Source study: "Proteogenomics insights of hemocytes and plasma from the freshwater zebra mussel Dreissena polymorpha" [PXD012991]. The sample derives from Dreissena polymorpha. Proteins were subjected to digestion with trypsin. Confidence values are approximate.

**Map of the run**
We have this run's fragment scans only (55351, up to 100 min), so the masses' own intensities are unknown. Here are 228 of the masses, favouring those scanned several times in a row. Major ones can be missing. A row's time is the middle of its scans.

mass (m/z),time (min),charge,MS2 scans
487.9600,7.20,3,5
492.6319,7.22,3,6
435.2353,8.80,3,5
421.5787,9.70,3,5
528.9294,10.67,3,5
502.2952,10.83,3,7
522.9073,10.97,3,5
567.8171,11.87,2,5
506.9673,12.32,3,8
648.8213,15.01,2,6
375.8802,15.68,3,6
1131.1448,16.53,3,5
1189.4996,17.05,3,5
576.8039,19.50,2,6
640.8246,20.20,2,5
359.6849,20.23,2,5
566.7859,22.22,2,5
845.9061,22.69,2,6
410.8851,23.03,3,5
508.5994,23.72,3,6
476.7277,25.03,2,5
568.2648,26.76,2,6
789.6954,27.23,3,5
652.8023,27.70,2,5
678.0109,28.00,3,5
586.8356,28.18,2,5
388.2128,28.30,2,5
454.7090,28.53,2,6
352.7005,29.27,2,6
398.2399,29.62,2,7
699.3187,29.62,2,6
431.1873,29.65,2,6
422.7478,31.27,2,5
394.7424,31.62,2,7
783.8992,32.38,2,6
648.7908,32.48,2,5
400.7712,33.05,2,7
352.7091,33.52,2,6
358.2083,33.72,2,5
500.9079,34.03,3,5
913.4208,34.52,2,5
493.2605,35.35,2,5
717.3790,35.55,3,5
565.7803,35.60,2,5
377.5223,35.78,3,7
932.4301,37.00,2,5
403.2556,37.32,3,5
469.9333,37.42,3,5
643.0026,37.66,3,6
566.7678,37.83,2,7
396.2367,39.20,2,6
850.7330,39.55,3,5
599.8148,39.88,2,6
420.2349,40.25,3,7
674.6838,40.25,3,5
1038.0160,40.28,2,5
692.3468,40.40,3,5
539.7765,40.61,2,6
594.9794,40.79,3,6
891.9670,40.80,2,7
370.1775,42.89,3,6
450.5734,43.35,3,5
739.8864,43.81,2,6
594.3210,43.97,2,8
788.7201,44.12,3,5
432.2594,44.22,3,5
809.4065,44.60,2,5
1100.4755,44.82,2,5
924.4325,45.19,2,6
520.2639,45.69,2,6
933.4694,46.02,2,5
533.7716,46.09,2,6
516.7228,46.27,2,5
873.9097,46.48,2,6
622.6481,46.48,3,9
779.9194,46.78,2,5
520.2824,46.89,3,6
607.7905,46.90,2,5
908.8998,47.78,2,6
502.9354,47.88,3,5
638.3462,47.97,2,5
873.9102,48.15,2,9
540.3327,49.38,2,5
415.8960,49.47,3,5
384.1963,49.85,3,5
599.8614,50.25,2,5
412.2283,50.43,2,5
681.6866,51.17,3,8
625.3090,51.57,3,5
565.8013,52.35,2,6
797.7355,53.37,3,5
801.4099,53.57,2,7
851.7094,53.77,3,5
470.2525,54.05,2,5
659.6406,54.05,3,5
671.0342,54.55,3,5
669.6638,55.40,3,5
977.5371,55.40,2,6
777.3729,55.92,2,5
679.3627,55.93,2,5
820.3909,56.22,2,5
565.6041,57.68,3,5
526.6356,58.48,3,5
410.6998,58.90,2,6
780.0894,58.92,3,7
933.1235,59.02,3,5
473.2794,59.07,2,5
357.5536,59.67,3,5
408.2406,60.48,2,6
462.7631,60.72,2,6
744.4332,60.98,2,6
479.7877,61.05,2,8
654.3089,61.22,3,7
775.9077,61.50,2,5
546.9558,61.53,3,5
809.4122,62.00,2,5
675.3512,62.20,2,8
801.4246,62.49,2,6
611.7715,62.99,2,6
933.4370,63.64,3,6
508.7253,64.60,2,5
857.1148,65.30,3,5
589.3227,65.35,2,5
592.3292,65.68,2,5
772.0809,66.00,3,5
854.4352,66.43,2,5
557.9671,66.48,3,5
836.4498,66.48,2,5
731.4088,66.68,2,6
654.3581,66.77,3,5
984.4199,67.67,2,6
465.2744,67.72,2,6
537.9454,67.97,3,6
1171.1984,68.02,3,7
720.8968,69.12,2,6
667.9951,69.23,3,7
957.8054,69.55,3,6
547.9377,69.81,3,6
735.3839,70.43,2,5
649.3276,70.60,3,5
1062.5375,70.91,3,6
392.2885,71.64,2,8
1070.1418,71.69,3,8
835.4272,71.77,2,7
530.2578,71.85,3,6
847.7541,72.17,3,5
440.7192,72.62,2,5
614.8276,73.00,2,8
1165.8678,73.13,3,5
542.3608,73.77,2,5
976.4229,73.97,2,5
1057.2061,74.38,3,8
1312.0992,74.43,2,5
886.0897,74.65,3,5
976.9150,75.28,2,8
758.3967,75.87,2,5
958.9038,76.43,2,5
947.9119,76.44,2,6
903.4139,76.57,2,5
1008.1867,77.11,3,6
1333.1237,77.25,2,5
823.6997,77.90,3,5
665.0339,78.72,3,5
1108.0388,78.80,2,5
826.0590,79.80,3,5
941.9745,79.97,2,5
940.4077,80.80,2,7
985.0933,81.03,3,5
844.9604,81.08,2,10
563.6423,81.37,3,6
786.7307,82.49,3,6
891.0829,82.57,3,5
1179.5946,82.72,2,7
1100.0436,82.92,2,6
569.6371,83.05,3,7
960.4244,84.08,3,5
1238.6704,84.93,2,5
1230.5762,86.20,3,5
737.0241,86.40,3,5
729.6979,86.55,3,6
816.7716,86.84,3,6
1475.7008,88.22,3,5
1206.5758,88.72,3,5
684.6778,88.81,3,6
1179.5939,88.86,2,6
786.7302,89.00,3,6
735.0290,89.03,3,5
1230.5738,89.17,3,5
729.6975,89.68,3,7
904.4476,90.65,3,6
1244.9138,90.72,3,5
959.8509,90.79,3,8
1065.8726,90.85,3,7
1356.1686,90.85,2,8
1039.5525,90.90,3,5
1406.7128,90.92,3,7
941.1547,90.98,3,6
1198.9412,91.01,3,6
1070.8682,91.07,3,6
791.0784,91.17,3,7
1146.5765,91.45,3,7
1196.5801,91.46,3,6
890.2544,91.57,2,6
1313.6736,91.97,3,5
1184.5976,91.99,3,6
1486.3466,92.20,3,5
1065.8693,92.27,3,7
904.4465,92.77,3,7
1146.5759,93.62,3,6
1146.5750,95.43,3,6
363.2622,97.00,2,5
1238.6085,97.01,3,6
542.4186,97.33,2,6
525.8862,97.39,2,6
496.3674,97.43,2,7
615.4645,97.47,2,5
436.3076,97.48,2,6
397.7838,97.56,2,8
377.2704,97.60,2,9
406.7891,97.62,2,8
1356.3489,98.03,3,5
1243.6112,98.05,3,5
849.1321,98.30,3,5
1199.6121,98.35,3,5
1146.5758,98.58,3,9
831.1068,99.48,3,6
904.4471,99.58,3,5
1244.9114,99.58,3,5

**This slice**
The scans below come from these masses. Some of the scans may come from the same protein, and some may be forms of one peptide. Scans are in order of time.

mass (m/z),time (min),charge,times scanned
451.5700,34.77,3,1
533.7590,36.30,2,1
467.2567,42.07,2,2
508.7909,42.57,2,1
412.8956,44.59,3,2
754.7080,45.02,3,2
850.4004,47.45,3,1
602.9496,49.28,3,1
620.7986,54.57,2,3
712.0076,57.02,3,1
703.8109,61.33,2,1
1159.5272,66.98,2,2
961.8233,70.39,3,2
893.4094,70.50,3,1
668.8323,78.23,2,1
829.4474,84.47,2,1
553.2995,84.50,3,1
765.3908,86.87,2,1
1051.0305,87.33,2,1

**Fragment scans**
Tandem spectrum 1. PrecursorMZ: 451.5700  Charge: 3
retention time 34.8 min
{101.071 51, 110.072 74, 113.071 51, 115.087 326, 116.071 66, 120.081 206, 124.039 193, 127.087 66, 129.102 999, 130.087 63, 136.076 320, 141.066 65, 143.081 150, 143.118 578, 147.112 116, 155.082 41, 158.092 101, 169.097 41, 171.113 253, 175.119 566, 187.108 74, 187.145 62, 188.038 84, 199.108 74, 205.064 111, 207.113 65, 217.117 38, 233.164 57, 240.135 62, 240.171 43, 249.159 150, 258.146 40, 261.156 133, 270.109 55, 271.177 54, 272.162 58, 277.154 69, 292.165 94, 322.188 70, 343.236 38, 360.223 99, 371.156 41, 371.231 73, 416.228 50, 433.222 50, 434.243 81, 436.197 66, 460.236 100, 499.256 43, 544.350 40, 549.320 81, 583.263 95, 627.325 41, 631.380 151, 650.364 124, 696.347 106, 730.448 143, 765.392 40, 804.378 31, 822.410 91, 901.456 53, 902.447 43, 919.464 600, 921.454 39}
Rank 1: AAYKPGDTVQFR, 99%
Protein: Uncharacterized protein (DPMN_108715, A0A9D4K9F4)
Assignments: y1 (175.12), y2 (322.19), y4 (549.32), y5 (650.36), y6 (765.39), y7 (822.41), y8 (919.46), y8^2+ (460.24), b2 (143.08), b4 (434.24), b8 (804.38), y1-NH3 (158.09), y3-NH3 (433.22), y3-NH3^2+ (217.12), y8-H2O (901.46), y8-NH3 (902.45), b4-H2O (416.23), a2 (115.09), internal-PGD (270.11), internal-PGDT (371.16), imm Q (101.07), imm F (120.08), imm Y (136.08)

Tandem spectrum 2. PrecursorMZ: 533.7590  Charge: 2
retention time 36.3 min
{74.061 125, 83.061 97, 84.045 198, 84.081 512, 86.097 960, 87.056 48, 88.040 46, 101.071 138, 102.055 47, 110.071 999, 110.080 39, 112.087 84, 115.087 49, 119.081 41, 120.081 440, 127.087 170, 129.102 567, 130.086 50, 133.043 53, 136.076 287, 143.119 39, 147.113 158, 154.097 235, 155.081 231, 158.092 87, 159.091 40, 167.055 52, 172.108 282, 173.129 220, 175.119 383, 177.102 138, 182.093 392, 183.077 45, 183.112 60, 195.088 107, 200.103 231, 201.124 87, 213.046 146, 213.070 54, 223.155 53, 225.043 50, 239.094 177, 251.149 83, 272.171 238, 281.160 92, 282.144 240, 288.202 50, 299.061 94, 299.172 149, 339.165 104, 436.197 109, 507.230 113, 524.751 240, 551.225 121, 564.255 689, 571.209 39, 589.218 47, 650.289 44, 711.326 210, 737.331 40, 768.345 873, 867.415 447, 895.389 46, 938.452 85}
Rank 1: QAVGFGGGMSR, 99%
Protein: Uncharacterized protein (DPMN_108715, A0A9D4K9F4)
Assignments: y1 (175.12), y5 (507.23), y6 (564.26), y7 (711.33), y8 (768.35), y9 (867.42), y10 (938.45), b2 (200.10), b3 (299.17), y1-NH3 (158.09), b2-H2O (182.09), b2-NH3 (183.08), b3-H2O (281.16), b3-NH3 (282.14), b4-NH3 (339.17), a1 (101.07), a2 (172.11), parent-H2O^2+ (524.75), imm Q-NH3 (84.05), imm R-NH3 (112.09), imm F (120.08)
Another precursor seems to contribute: HGFC(cam)SLGTSVDC(cam)TR (3+, m/z 532.90): b2 (195.09), y3 (436.20), y4 (551.23), b5 (589.22), y5 (650.29), y8 (895.39)

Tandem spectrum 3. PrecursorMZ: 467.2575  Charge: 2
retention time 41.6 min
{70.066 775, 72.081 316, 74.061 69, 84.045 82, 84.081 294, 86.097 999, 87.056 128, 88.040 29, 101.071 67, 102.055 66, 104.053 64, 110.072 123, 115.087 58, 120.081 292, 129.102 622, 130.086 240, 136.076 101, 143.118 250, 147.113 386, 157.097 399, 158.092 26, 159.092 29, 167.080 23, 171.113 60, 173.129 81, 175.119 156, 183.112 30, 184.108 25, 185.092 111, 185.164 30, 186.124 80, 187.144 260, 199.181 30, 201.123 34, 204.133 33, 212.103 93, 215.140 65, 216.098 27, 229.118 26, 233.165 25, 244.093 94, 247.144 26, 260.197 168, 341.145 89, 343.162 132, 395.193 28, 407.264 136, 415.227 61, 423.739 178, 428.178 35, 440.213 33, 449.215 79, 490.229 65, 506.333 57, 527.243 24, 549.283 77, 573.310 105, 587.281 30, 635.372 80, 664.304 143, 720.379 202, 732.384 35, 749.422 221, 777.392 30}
Rank 1: SPNEVFLK, 99%
Protein: Uncharacterized protein (DPMN_108715, A0A9D4K9F4)
Assignments: y1 (147.11), y2 (260.20), y3 (407.26), y4 (506.33), y5 (635.37), y6 (749.42), y7^2+ (423.74), b2 (185.09), b4 (428.18), b5 (527.24), y1-H2O (129.10), y1-NH3 (130.09), y7-NH3^2+ (415.23), b2-H2O (167.08), a2 (157.10), internal-PN-CO (184.11), internal-EV-CO (201.12), internal-PN (212.10), internal-NE-CO (216.10), internal-EV (229.12), internal-NE (244.09), internal-VF (247.14), internal-PNE (341.15), internal-NEV (343.16), internal-PNEV (440.21), internal-NEVF (490.23), internal-PNEVF (587.28), imm P (70.07), imm V (72.08), imm E-H2O (84.05), imm K-NH3 (84.08), imm L/I (86.10), imm N (87.06), imm E (102.06), imm F (120.08)

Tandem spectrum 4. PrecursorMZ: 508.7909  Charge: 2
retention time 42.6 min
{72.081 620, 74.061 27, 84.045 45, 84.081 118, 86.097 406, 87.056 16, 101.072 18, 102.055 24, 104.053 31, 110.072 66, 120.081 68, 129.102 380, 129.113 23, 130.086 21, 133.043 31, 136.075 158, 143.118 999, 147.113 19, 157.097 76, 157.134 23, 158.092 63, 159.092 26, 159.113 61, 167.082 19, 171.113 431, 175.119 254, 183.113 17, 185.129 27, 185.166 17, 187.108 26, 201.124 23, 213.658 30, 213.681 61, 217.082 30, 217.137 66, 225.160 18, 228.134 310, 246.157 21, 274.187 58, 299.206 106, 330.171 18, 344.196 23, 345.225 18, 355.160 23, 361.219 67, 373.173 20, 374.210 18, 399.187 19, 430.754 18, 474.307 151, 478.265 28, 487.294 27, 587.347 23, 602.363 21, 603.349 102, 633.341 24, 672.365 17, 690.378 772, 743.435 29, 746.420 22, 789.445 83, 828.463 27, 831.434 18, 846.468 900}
Rank 1: AVGVSEISVR, 99%
Protein: Uncharacterized protein (DPMN_108715, A0A9D4K9F4)
Assignments: y1 (175.12), y2 (274.19), y3 (361.22), y4 (474.31), y5 (603.35), y6 (690.38), y7 (789.45), y8 (846.47), b2 (171.11), b3 (228.13), y1-NH3 (158.09), y3-NH3 (344.20), y6-H2O (672.37), y8-H2O (828.46), a2 (143.12), internal-VG-CO (129.10), internal-VG (157.10), internal-VS-CO (159.11), internal-IS-H2O (183.11), internal-VS (187.11), internal-IS (201.12), internal-SE (217.08), internal-GVSE (373.17), imm V (72.08), imm E-H2O (84.05), imm L/I (86.10), imm E (102.06), imm R (129.11)

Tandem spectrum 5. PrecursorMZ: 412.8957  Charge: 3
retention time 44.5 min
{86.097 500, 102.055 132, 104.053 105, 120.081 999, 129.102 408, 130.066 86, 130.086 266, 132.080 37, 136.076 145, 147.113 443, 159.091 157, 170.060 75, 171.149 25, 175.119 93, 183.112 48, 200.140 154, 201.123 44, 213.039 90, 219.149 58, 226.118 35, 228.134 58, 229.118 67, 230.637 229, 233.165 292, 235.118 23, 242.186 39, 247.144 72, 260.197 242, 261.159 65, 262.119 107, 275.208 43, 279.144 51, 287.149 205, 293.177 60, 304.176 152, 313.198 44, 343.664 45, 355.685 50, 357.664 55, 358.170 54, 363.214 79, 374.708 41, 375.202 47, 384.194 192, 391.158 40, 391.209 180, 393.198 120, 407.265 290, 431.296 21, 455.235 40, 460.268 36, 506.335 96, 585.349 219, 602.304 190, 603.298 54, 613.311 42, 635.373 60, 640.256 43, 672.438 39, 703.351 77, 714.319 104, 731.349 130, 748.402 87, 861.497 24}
Relative to scan 3, this peptide measures about 303.16 Da heavier. Shared peaks include scan 3's y1, y2, y3, y4 and y5. Moved by the same mass: scan 3's b4 to 731.35 (b6 here).
Rank 1: FRSPNEVFLK, 99%
Protein: Uncharacterized protein (DPMN_108715, A0A9D4K9F4)
Assignments: y1 (147.11), y2 (260.20), y3 (407.27), y4 (506.34), y5 (635.37), b2 (304.18), b3 (391.21), b5 (602.30), b6 (731.35), y1-H2O (129.10), y1-NH3 (130.09), y2-H2O (242.19), b2-NH3 (287.15), b6-NH3 (714.32), b6-NH3^2+ (357.66), a3 (363.21), a6 (703.35), internal-EV-CO (201.12), internal-VF-CO (219.15), internal-EV (229.12), internal-FL-CO (233.17), internal-VF (247.14), internal-FL (261.16), internal-RSPN (455.24), imm L/I (86.10), imm E (102.06), imm F (120.08)

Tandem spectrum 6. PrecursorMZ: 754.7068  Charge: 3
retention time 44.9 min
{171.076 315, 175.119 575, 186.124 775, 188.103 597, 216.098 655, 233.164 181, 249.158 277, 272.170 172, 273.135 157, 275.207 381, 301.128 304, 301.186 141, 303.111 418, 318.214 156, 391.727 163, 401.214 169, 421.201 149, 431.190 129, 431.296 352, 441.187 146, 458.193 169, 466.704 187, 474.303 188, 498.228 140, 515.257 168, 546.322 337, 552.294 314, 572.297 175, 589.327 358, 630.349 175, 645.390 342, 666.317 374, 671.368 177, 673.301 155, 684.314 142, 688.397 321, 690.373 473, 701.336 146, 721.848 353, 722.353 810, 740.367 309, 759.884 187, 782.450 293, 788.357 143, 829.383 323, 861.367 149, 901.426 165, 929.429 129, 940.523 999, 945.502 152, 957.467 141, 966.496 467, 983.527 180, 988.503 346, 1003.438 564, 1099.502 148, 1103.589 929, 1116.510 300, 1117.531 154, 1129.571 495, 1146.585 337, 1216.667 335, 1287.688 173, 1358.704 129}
Rank 1: none found

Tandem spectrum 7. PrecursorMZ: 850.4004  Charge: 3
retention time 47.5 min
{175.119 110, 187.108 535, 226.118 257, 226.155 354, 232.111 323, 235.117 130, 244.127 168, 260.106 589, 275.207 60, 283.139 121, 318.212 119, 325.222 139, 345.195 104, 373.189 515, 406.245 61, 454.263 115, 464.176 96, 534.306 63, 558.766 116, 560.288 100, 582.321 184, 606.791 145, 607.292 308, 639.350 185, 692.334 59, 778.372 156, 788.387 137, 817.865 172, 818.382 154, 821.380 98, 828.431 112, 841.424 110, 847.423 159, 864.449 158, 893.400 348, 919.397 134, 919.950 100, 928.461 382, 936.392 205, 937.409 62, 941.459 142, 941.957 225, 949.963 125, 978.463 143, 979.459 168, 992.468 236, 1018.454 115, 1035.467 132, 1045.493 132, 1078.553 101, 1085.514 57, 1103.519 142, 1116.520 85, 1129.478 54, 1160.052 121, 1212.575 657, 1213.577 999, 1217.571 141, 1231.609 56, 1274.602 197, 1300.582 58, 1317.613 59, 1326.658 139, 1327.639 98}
Rank 1: no peptide assigned

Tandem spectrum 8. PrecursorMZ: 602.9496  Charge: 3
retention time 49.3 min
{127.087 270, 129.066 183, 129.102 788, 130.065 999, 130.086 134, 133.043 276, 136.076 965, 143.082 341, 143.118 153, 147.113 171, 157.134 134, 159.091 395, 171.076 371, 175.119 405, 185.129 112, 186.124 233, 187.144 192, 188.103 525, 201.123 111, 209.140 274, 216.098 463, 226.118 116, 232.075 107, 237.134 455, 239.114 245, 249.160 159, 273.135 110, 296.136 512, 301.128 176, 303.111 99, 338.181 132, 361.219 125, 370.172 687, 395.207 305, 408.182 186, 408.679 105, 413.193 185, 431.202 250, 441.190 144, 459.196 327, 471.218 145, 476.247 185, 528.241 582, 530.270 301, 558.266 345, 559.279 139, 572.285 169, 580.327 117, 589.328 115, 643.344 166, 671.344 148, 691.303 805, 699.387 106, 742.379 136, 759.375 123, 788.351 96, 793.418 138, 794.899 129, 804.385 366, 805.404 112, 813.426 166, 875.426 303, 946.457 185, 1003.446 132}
Rank 1: NTGKNWC(cam)AALYGTHVD, 99%
Protein: Uncharacterized protein (DPMN_101509, A0A9D4R964)
Assignments: y3 (370.17), y4 (471.22), y5 (528.24), y6 (691.30), y7 (804.39), y8 (875.43), y9 (946.46), b2 (216.10), b9 (1003.45), a2 (188.10), internal-GTH (296.14), internal-C(cam)AA (303.11), internal-THV (338.18), internal-GTHV (395.21), internal-YGTH (459.20), imm C(cam) (133.04), imm Y (136.08), imm W (159.09)

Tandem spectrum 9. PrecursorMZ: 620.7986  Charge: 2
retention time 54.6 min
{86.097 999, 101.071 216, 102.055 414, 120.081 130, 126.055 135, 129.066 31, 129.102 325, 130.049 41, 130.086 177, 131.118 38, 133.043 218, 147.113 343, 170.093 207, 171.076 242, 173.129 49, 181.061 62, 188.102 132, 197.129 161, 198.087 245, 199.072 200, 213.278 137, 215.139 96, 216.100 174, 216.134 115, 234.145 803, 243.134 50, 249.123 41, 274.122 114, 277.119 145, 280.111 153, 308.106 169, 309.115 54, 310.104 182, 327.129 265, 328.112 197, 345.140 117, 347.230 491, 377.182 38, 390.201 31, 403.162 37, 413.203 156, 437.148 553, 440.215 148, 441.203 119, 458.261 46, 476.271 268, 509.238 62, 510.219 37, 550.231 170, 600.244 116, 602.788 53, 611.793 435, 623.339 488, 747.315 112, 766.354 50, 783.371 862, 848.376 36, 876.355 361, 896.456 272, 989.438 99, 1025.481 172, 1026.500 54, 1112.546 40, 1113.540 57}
Rank 1: QSEIC(cam)FELSK, 99%
Protein: Uncharacterized protein (DPMN_101509, A0A9D4R964)
Assignments: y1 (147.11), y2 (234.15), y3 (347.23), y4 (476.27), y5 (623.34), y6 (783.37), y7 (896.46), b2 (216.10), b3 (345.14), y1-H2O (129.10), y1-NH3 (130.09), y2-H2O (216.13), y4-H2O (458.26), b2-H2O (198.09), b2-NH3 (199.07), b3-H2O (327.13), b3-NH3 (328.11), b4-H2O (440.22), b4-NH3 (441.20), b5-H2O (600.24), b6-H2O (747.32), b7-H2O (876.36), b8-H2O (989.44), a1 (101.07), a2 (188.10), parent-H2O^2+ (611.79), internal-EI-CO (215.14), internal-EI (243.13), internal-FE-CO (249.12), internal-IC(cam) (274.12), internal-FE (277.12), internal-C(cam)F-CO (280.11), internal-C(cam)F (308.11), internal-FEL (390.20), internal-EIC(cam) (403.16), internal-C(cam)FE (437.15), internal-EIC(cam)F (550.23), imm L/I (86.10), imm E (102.06), imm F (120.08), imm C(cam) (133.04)

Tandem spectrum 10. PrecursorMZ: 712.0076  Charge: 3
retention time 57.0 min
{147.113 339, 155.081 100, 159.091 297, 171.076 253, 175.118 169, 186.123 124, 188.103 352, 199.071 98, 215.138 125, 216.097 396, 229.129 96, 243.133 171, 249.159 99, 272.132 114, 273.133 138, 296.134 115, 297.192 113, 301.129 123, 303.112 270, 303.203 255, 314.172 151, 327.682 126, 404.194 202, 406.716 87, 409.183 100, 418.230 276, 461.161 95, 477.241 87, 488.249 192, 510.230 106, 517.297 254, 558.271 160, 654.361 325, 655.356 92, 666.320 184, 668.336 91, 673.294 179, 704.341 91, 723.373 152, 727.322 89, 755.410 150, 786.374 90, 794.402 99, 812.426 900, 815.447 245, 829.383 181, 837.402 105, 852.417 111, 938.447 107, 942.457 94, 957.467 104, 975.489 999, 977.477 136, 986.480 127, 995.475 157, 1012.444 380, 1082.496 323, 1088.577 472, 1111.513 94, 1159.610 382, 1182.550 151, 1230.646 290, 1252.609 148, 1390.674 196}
Rank 1: NTGK(carb)NWC(cam)AALYGTHVDGVK, 90%
Protein: Uncharacterized protein (DPMN_101509, A0A9D4R964)
Assignments: y1 (147.11), y3 (303.20), y4 (418.23), y5 (517.30), y6 (654.36), y6^2+ (327.68), y7 (755.41), y8 (812.43), y8^2+ (406.72), y9 (975.49), y9^2+ (488.25), y10 (1088.58), y11 (1159.61), y12 (1230.65), y13 (1390.67), b2 (216.10), b2-NH3 (199.07), b6-NH3 (727.32), a2 (188.10), internal-GK(carb) (229.13), internal-NW-CO (273.13), internal-GTH (296.13), internal-NW (301.13), internal-C(cam)AA (303.11), internal-HVDG (409.18), internal-NWC(cam) (461.16), imm W (159.09)

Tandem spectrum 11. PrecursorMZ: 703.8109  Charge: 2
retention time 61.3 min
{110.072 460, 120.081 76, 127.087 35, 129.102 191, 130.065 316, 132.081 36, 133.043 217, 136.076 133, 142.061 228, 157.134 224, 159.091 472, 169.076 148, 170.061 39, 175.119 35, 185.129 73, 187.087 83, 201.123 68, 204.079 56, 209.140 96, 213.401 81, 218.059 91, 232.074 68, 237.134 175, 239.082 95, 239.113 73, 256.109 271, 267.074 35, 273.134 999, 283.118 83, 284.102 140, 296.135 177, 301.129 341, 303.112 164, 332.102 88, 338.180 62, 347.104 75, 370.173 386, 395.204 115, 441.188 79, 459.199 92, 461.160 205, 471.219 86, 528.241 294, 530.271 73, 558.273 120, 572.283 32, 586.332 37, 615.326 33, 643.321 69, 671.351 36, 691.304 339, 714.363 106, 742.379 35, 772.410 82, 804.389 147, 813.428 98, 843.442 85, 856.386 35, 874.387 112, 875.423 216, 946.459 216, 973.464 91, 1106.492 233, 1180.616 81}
Compared with scan 8, this peptide measures about 400.22 Da lighter. Recurring here: scan 8's y3, y4, y5, y6, y7, y8 and y9.
Rank 1: NWC(cam)AALYGTHVD, 99%
Protein: Uncharacterized protein (DPMN_101509, A0A9D4R964)
Assignments: y3 (370.17), y4 (471.22), y5 (528.24), y6 (691.30), y7 (804.39), y8 (875.42), y9 (946.46), y10 (1106.49), b2 (301.13), b3 (461.16), b2-H2O (283.12), b2-NH3 (284.10), a2 (273.13), internal-AL-CO (157.13), internal-AL (185.13), internal-C(cam)A-CO (204.08), internal-HV-CO (209.14), internal-C(cam)A (232.07), internal-HV (237.13), internal-TH (239.11), internal-GTH (296.14), internal-C(cam)AA (303.11), internal-THV (338.18), internal-GTHV (395.20), internal-YGTH (459.20), imm H (110.07), imm C(cam) (133.04), imm Y (136.08), imm W (159.09)

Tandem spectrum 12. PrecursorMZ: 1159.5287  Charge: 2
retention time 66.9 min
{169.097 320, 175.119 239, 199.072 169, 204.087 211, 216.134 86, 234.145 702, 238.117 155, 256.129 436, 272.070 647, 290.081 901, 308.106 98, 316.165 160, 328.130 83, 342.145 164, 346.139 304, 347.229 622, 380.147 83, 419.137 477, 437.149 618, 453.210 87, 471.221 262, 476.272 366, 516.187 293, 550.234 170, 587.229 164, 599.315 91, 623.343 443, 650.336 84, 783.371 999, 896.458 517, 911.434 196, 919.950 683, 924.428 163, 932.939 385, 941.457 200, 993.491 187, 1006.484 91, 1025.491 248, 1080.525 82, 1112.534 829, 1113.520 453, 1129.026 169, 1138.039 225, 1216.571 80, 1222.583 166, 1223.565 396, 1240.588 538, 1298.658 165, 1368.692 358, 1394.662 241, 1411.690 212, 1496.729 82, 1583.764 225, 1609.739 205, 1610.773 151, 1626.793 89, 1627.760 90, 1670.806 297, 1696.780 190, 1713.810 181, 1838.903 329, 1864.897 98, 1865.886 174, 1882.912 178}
Relative to scan 9, the neutral mass is about 1077.46 Da heavier. The peaks in common include scan 9's y2, y3, y4, y5, y6 and y7.
Rank 1: EC(cam)FPASSQK(carb)QSEIC(cam)FELSK, 90%
Protein: Uncharacterized protein (DPMN_101509, A0A9D4R964)
Assignments: y2 (234.15), y3 (347.23), y4 (476.27), y5 (623.34), y6 (783.37), y7 (896.46), y8 (1025.49), y9 (1112.53), y10 (1240.59), y11 (1411.69), y13 (1626.79), y14 (1713.81), y16^2+ (941.46), b2 (290.08), b3 (437.15), y2-H2O (216.13), y10-H2O (1222.58), y10-NH3 (1223.57), y11-NH3 (1394.66), y14-NH3 (1696.78), y16-NH3^2+ (932.94), y17-NH3^2+ (1006.48), b2-H2O (272.07), b3-H2O (419.14), b4-H2O (516.19), b5-H2O (587.23), internal-PA (169.10), internal-PAS-H2O (238.12), internal-PAS (256.13), internal-C(cam)F (308.11), internal-FPA (316.17), internal-PASSQ (471.22), internal-EIC(cam)F (550.23)

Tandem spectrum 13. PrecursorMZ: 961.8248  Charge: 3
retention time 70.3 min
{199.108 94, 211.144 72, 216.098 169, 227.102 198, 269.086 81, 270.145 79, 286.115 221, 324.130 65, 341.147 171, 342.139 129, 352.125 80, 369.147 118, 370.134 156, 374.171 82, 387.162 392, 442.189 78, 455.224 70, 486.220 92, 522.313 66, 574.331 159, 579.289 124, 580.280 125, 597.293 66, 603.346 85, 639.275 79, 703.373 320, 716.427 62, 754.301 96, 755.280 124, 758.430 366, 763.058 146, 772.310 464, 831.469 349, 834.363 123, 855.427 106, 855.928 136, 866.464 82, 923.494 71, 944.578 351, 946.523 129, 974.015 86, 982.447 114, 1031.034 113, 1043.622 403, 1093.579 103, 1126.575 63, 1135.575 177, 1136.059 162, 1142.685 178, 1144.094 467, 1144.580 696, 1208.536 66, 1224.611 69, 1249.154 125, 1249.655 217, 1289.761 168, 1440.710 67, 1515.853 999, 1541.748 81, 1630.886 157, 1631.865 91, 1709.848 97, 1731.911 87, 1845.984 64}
Rank 1: no reliable match
Seems to contain ions of: NVPATTDMFTEITVQQK (2+, m/z 961.98): y5 (603.35), y6 (716.43), y8 (946.52), y12 (1440.71), y13 (1541.75), y15 (1709.85)

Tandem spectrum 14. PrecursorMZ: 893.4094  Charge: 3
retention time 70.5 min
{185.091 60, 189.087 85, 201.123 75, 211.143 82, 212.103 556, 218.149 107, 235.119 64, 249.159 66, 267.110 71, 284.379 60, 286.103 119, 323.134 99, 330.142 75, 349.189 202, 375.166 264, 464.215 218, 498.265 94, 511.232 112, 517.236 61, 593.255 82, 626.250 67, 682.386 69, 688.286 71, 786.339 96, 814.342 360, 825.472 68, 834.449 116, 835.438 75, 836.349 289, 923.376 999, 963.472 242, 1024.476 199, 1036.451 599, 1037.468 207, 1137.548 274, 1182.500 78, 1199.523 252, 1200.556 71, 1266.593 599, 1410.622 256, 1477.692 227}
Rank 1: STDPFEHPIIEPNYLSNEEDMAK selected as M+2, 99%
Protein: Glucose-methanol-choline oxidoreductase N-terminal domain-containing protein (DPMN_187058, A0A9D4I752)
Assignments: y2 (218.15), y3 (349.19), y4 (464.22), y5 (593.26), y7 (836.35), y8 (923.38), y9 (1036.45), y10 (1199.52), y12 (1410.62), b2 (189.09), b7 (814.34), b9 (1024.48), b10 (1137.55), b11 (1266.59), b13 (1477.69), y2-NH3 (201.12), y10-NH3 (1182.50), b3-H2O (286.10), a7 (786.34), internal-PI (211.14), internal-PN (212.10), internal-HP (235.12), internal-EH (267.11), internal-PNY (375.17), internal-PFEH (511.23)

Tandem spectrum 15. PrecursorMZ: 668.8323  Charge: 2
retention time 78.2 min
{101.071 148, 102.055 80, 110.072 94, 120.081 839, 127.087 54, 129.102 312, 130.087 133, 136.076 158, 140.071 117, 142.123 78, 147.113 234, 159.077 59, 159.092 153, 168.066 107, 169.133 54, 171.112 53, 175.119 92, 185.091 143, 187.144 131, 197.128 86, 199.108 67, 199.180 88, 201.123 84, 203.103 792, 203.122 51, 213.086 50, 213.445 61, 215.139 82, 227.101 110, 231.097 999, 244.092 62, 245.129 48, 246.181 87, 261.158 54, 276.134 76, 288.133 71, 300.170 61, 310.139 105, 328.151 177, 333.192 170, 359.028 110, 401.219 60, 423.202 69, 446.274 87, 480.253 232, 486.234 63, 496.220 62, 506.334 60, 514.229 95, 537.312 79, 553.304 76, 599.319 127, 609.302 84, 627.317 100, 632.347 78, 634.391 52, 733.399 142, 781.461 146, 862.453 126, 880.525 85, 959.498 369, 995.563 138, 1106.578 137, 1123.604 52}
Rank 1: TEFPETWLWK, 99%
Protein: Uncharacterized protein (DPMN_108715, A0A9D4K9F4)
Assignments: y1 (147.11), y2 (333.19), y3 (446.27), y4 (632.35), y5 (733.40), y6 (862.45), y7 (959.50), y7^2+ (480.25), y8 (1106.58), b2 (231.10), y1-H2O (129.10), y1-NH3 (130.09), y9-H2O^2+ (609.30), b2-H2O (213.09), a2 (203.10), internal-PE-CO (199.11), internal-PE (227.10), internal-FP (245.13), internal-TW (288.13), internal-WL (300.17), internal-PET-H2O (310.14), internal-PET (328.15), internal-TWL (401.22), internal-PETW (514.23), internal-PETWL (627.32), imm E (102.06), imm F (120.08), imm W (159.09)

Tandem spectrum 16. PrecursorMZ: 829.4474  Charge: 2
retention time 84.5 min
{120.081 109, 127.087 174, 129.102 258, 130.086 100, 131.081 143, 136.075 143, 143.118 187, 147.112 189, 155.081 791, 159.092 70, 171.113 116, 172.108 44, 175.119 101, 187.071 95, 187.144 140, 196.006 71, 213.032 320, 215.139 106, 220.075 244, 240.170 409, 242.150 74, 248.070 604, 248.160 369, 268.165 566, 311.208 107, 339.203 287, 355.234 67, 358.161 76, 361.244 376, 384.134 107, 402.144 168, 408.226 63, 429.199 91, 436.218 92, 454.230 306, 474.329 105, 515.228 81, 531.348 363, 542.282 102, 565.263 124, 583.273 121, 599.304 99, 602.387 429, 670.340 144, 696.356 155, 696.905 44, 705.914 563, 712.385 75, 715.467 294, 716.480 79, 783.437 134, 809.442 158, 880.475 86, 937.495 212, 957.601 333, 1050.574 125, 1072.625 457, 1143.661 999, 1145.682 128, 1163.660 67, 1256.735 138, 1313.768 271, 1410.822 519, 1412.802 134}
Rank 1: SC(cam)PGIADELLAGILTK, 99%
Protein: Programmed cell death protein 10 dimerisation domain-containing protein (DPMN_135116, A0A9D4G1A0)
Assignments: y1 (147.11), y2 (248.16), y3 (361.24), y4 (474.33), y5 (531.35), y6 (602.39), y7 (715.47), y9 (957.60), y10 (1072.63), y11 (1143.66), y12 (1256.74), y13 (1313.77), y14 (1410.82), y14^2+ (705.91), b2 (248.07), b4 (402.14), b5 (515.23), y1-H2O (129.10), y1-NH3 (130.09), y14-H2O^2+ (696.91), b4-H2O (384.13), a2 (220.08), internal-PG-CO (127.09), internal-GI-CO (143.12), internal-PG (155.08), internal-GI (171.11), internal-AD (187.07), internal-LT-CO (187.14), internal-LT (215.14), internal-GIA (242.15), internal-PGI (268.17), internal-PGIA (339.20), internal-LLAG (355.23), internal-DEL (358.16), internal-IADE (429.20), internal-PGIAD (454.23), internal-PGIADE (583.27)

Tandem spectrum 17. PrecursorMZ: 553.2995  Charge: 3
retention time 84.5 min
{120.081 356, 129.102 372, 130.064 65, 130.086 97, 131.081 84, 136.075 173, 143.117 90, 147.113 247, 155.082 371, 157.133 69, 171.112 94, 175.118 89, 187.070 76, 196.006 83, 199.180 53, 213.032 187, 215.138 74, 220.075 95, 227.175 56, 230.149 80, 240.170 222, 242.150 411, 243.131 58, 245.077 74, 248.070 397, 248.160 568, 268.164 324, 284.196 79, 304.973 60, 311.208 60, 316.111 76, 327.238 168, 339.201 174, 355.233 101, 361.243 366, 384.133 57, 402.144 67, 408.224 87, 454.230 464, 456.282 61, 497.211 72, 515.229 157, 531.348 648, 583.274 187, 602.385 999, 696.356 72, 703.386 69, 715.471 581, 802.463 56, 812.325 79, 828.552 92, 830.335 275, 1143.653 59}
The same neutral mass as scan 16, at another charge and at about the same time. The peaks in common include scan 16's b5, y1, y2, y3, y5, y6, y7 and y11.
Rank 1: SC(cam)PGIADELLAGILTK, 99%
Protein: Programmed cell death protein 10 dimerisation domain-containing protein (DPMN_135116, A0A9D4G1A0)
Assignments: y1 (147.11), y2 (248.16), y3 (361.24), y5 (531.35), y6 (602.39), y7 (715.47), y8 (828.55), y11 (1143.65), b2 (248.07), b4 (402.14), b5 (515.23), b8 (830.34), y1-H2O (129.10), y1-NH3 (130.09), y2-H2O (230.15), b4-H2O (384.13), b5-H2O (497.21), b8-H2O (812.33), a2 (220.08), internal-GI-CO (143.12), internal-PG (155.08), internal-GI (171.11), internal-AD (187.07), internal-LL-CO (199.18), internal-LT (215.14), internal-LL (227.18), internal-GIA (242.15), internal-DE (245.08), internal-PGI (268.16), internal-GIL (284.20), internal-ADE (316.11), internal-PGIA (339.20), internal-LLAG (355.23), internal-PGIAD (454.23), internal-PGIADE (583.27)

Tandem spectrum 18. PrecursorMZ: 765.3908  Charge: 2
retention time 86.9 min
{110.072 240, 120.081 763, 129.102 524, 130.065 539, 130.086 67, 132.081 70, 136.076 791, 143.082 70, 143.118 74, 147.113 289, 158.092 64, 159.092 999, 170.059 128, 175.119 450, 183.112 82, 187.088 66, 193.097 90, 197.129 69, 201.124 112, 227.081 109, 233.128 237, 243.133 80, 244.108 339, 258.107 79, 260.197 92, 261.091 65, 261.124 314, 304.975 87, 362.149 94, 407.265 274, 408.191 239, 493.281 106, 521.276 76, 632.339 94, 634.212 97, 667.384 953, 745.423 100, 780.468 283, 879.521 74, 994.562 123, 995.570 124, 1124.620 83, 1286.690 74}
Rank 1: WGYEDVLPYFLK, 99%
Protein: Glucose-methanol-choline oxidoreductase N-terminal domain-containing protein (DPMN_187058, A0A9D4I752)
Assignments: y1 (147.11), y2 (260.20), y3 (407.27), y5 (667.38), y6 (780.47), y8 (994.56), b2 (244.11), y1-H2O (129.10), y1-NH3 (130.09), internal-PY-CO (233.13), internal-PY (261.12), internal-PYF (408.19), internal-LPYF (521.28), imm F (120.08), imm Y (136.08), imm W (159.09), y8 isotope (995.57)

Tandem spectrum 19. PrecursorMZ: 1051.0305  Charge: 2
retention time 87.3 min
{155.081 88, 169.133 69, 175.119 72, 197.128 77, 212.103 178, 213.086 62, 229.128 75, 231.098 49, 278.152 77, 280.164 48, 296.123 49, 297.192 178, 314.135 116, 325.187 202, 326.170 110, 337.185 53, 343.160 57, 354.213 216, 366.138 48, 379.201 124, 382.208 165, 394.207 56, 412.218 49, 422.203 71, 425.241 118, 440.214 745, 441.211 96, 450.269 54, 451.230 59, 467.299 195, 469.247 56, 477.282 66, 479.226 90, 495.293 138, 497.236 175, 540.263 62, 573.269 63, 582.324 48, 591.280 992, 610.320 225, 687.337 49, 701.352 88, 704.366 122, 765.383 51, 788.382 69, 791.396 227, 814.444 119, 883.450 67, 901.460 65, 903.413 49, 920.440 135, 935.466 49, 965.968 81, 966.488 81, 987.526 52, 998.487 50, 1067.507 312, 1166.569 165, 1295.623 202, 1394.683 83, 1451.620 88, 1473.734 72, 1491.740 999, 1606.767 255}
Rank 1: LGPGGLDPVEVFESLPDTMK, 99%
Protein: Hsp90 co-chaperone Cdc37 (DPMN_043865, A0A9D4D1X2)
Assignments: y2 (278.15), y3 (379.20), y5 (591.28), y6 (704.37), y7 (791.40), y8 (920.44), y9 (1067.51), y10 (1166.57), y11 (1295.62), y12 (1394.68), y13 (1491.74), y14 (1606.77), y18^2+ (965.97), b4 (325.19), b5 (382.21), b6 (495.29), b7 (610.32), y5-H2O (573.27), y6-NH3 (687.34), y8-NH3 (903.41), y13-H2O (1473.73), b6-H2O (477.28), a4 (297.19), a5 (354.21), a6 (467.30), a7 (582.32), internal-GP (155.08), internal-PV-CO (169.13), internal-PV (197.13), internal-GPG (212.10), internal-DP (213.09), internal-PDT-H2O (296.12), internal-PDT (314.14), internal-LDP (326.17), internal-GGLD (343.16), internal-LDPV (425.24), internal-PGGLD (440.21), internal-PVEVFE (701.35)

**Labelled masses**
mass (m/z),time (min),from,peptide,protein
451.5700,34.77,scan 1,AAYKPGDTVQFR,Uncharacterized protein (A0A9D4K9F4)
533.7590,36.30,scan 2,QAVGFGGGMSR,Uncharacterized protein (A0A9D4K9F4)
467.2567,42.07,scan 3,SPNEVFLK,Uncharacterized protein (A0A9D4K9F4)
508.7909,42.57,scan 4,AVGVSEISVR,Uncharacterized protein (A0A9D4K9F4)
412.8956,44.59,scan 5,FRSPNEVFLK,Uncharacterized protein (A0A9D4K9F4)
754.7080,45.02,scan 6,unassigned,-
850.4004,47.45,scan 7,unassigned,-
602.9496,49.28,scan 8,NTGKNWC(cam)AALYGTHVD,Uncharacterized protein (A0A9D4R964)
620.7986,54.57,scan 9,QSEIC(cam)FELSK,Uncharacterized protein (A0A9D4R964)
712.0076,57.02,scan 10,NTGK(carb)NWC(cam)AALYGTHVDGVK,Uncharacterized protein (A0A9D4R964)
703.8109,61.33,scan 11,NWC(cam)AALYGTHVD,Uncharacterized protein (A0A9D4R964)
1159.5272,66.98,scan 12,EC(cam)FPASSQK(carb)QSEIC(cam)FELSK,Uncharacterized protein (A0A9D4R964)
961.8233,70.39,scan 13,unassigned,-
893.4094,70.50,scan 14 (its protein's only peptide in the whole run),STDPFEHPIIEPNYLSNEEDMAK selected as M+2,Glucose-methanol-choline oxidoreductase N-terminal domain-containing protein (A0A9D4I752) (rests on one peptide)
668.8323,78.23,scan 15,TEFPETWLWK,Uncharacterized protein (A0A9D4K9F4)
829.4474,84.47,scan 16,SC(cam)PGIADELLAGILTK,Programmed cell death protein 10 dimerisation domain-containing protein (A0A9D4G1A0)
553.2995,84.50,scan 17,SC(cam)PGIADELLAGILTK,Programmed cell death protein 10 dimerisation domain-containing protein (A0A9D4G1A0)
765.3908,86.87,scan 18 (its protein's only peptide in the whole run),WGYEDVLPYFLK,Glucose-methanol-choline oxidoreductase N-terminal domain-containing protein (A0A9D4I752) (rests on one peptide)
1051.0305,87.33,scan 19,LGPGGLDPVEVFESLPDTMK,Hsp90 co-chaperone Cdc37 (A0A9D4D1X2)

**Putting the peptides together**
- Scans 1, 2, 3, 4, 5 and 15: 6 peptides of Uncharacterized protein (DPMN_108715, A0A9D4K9F4). These scans cover residues 173-184, 504-513, 718-728, 752-761 and 895-904 of its 1146 residues.
- Scans 8, 9, 10, 11 and 12: 5 peptides of Uncharacterized protein (DPMN_101509, A0A9D4R964). These scans cover residues 92-129 of its 144 residues.
- Scans 14 and 18: 2 peptides of Glucose-methanol-choline oxidoreductase N-terminal domain-containing protein (DPMN_187058, A0A9D4I752). These scans cover residues 154-165 and 445-467 of its 600 residues.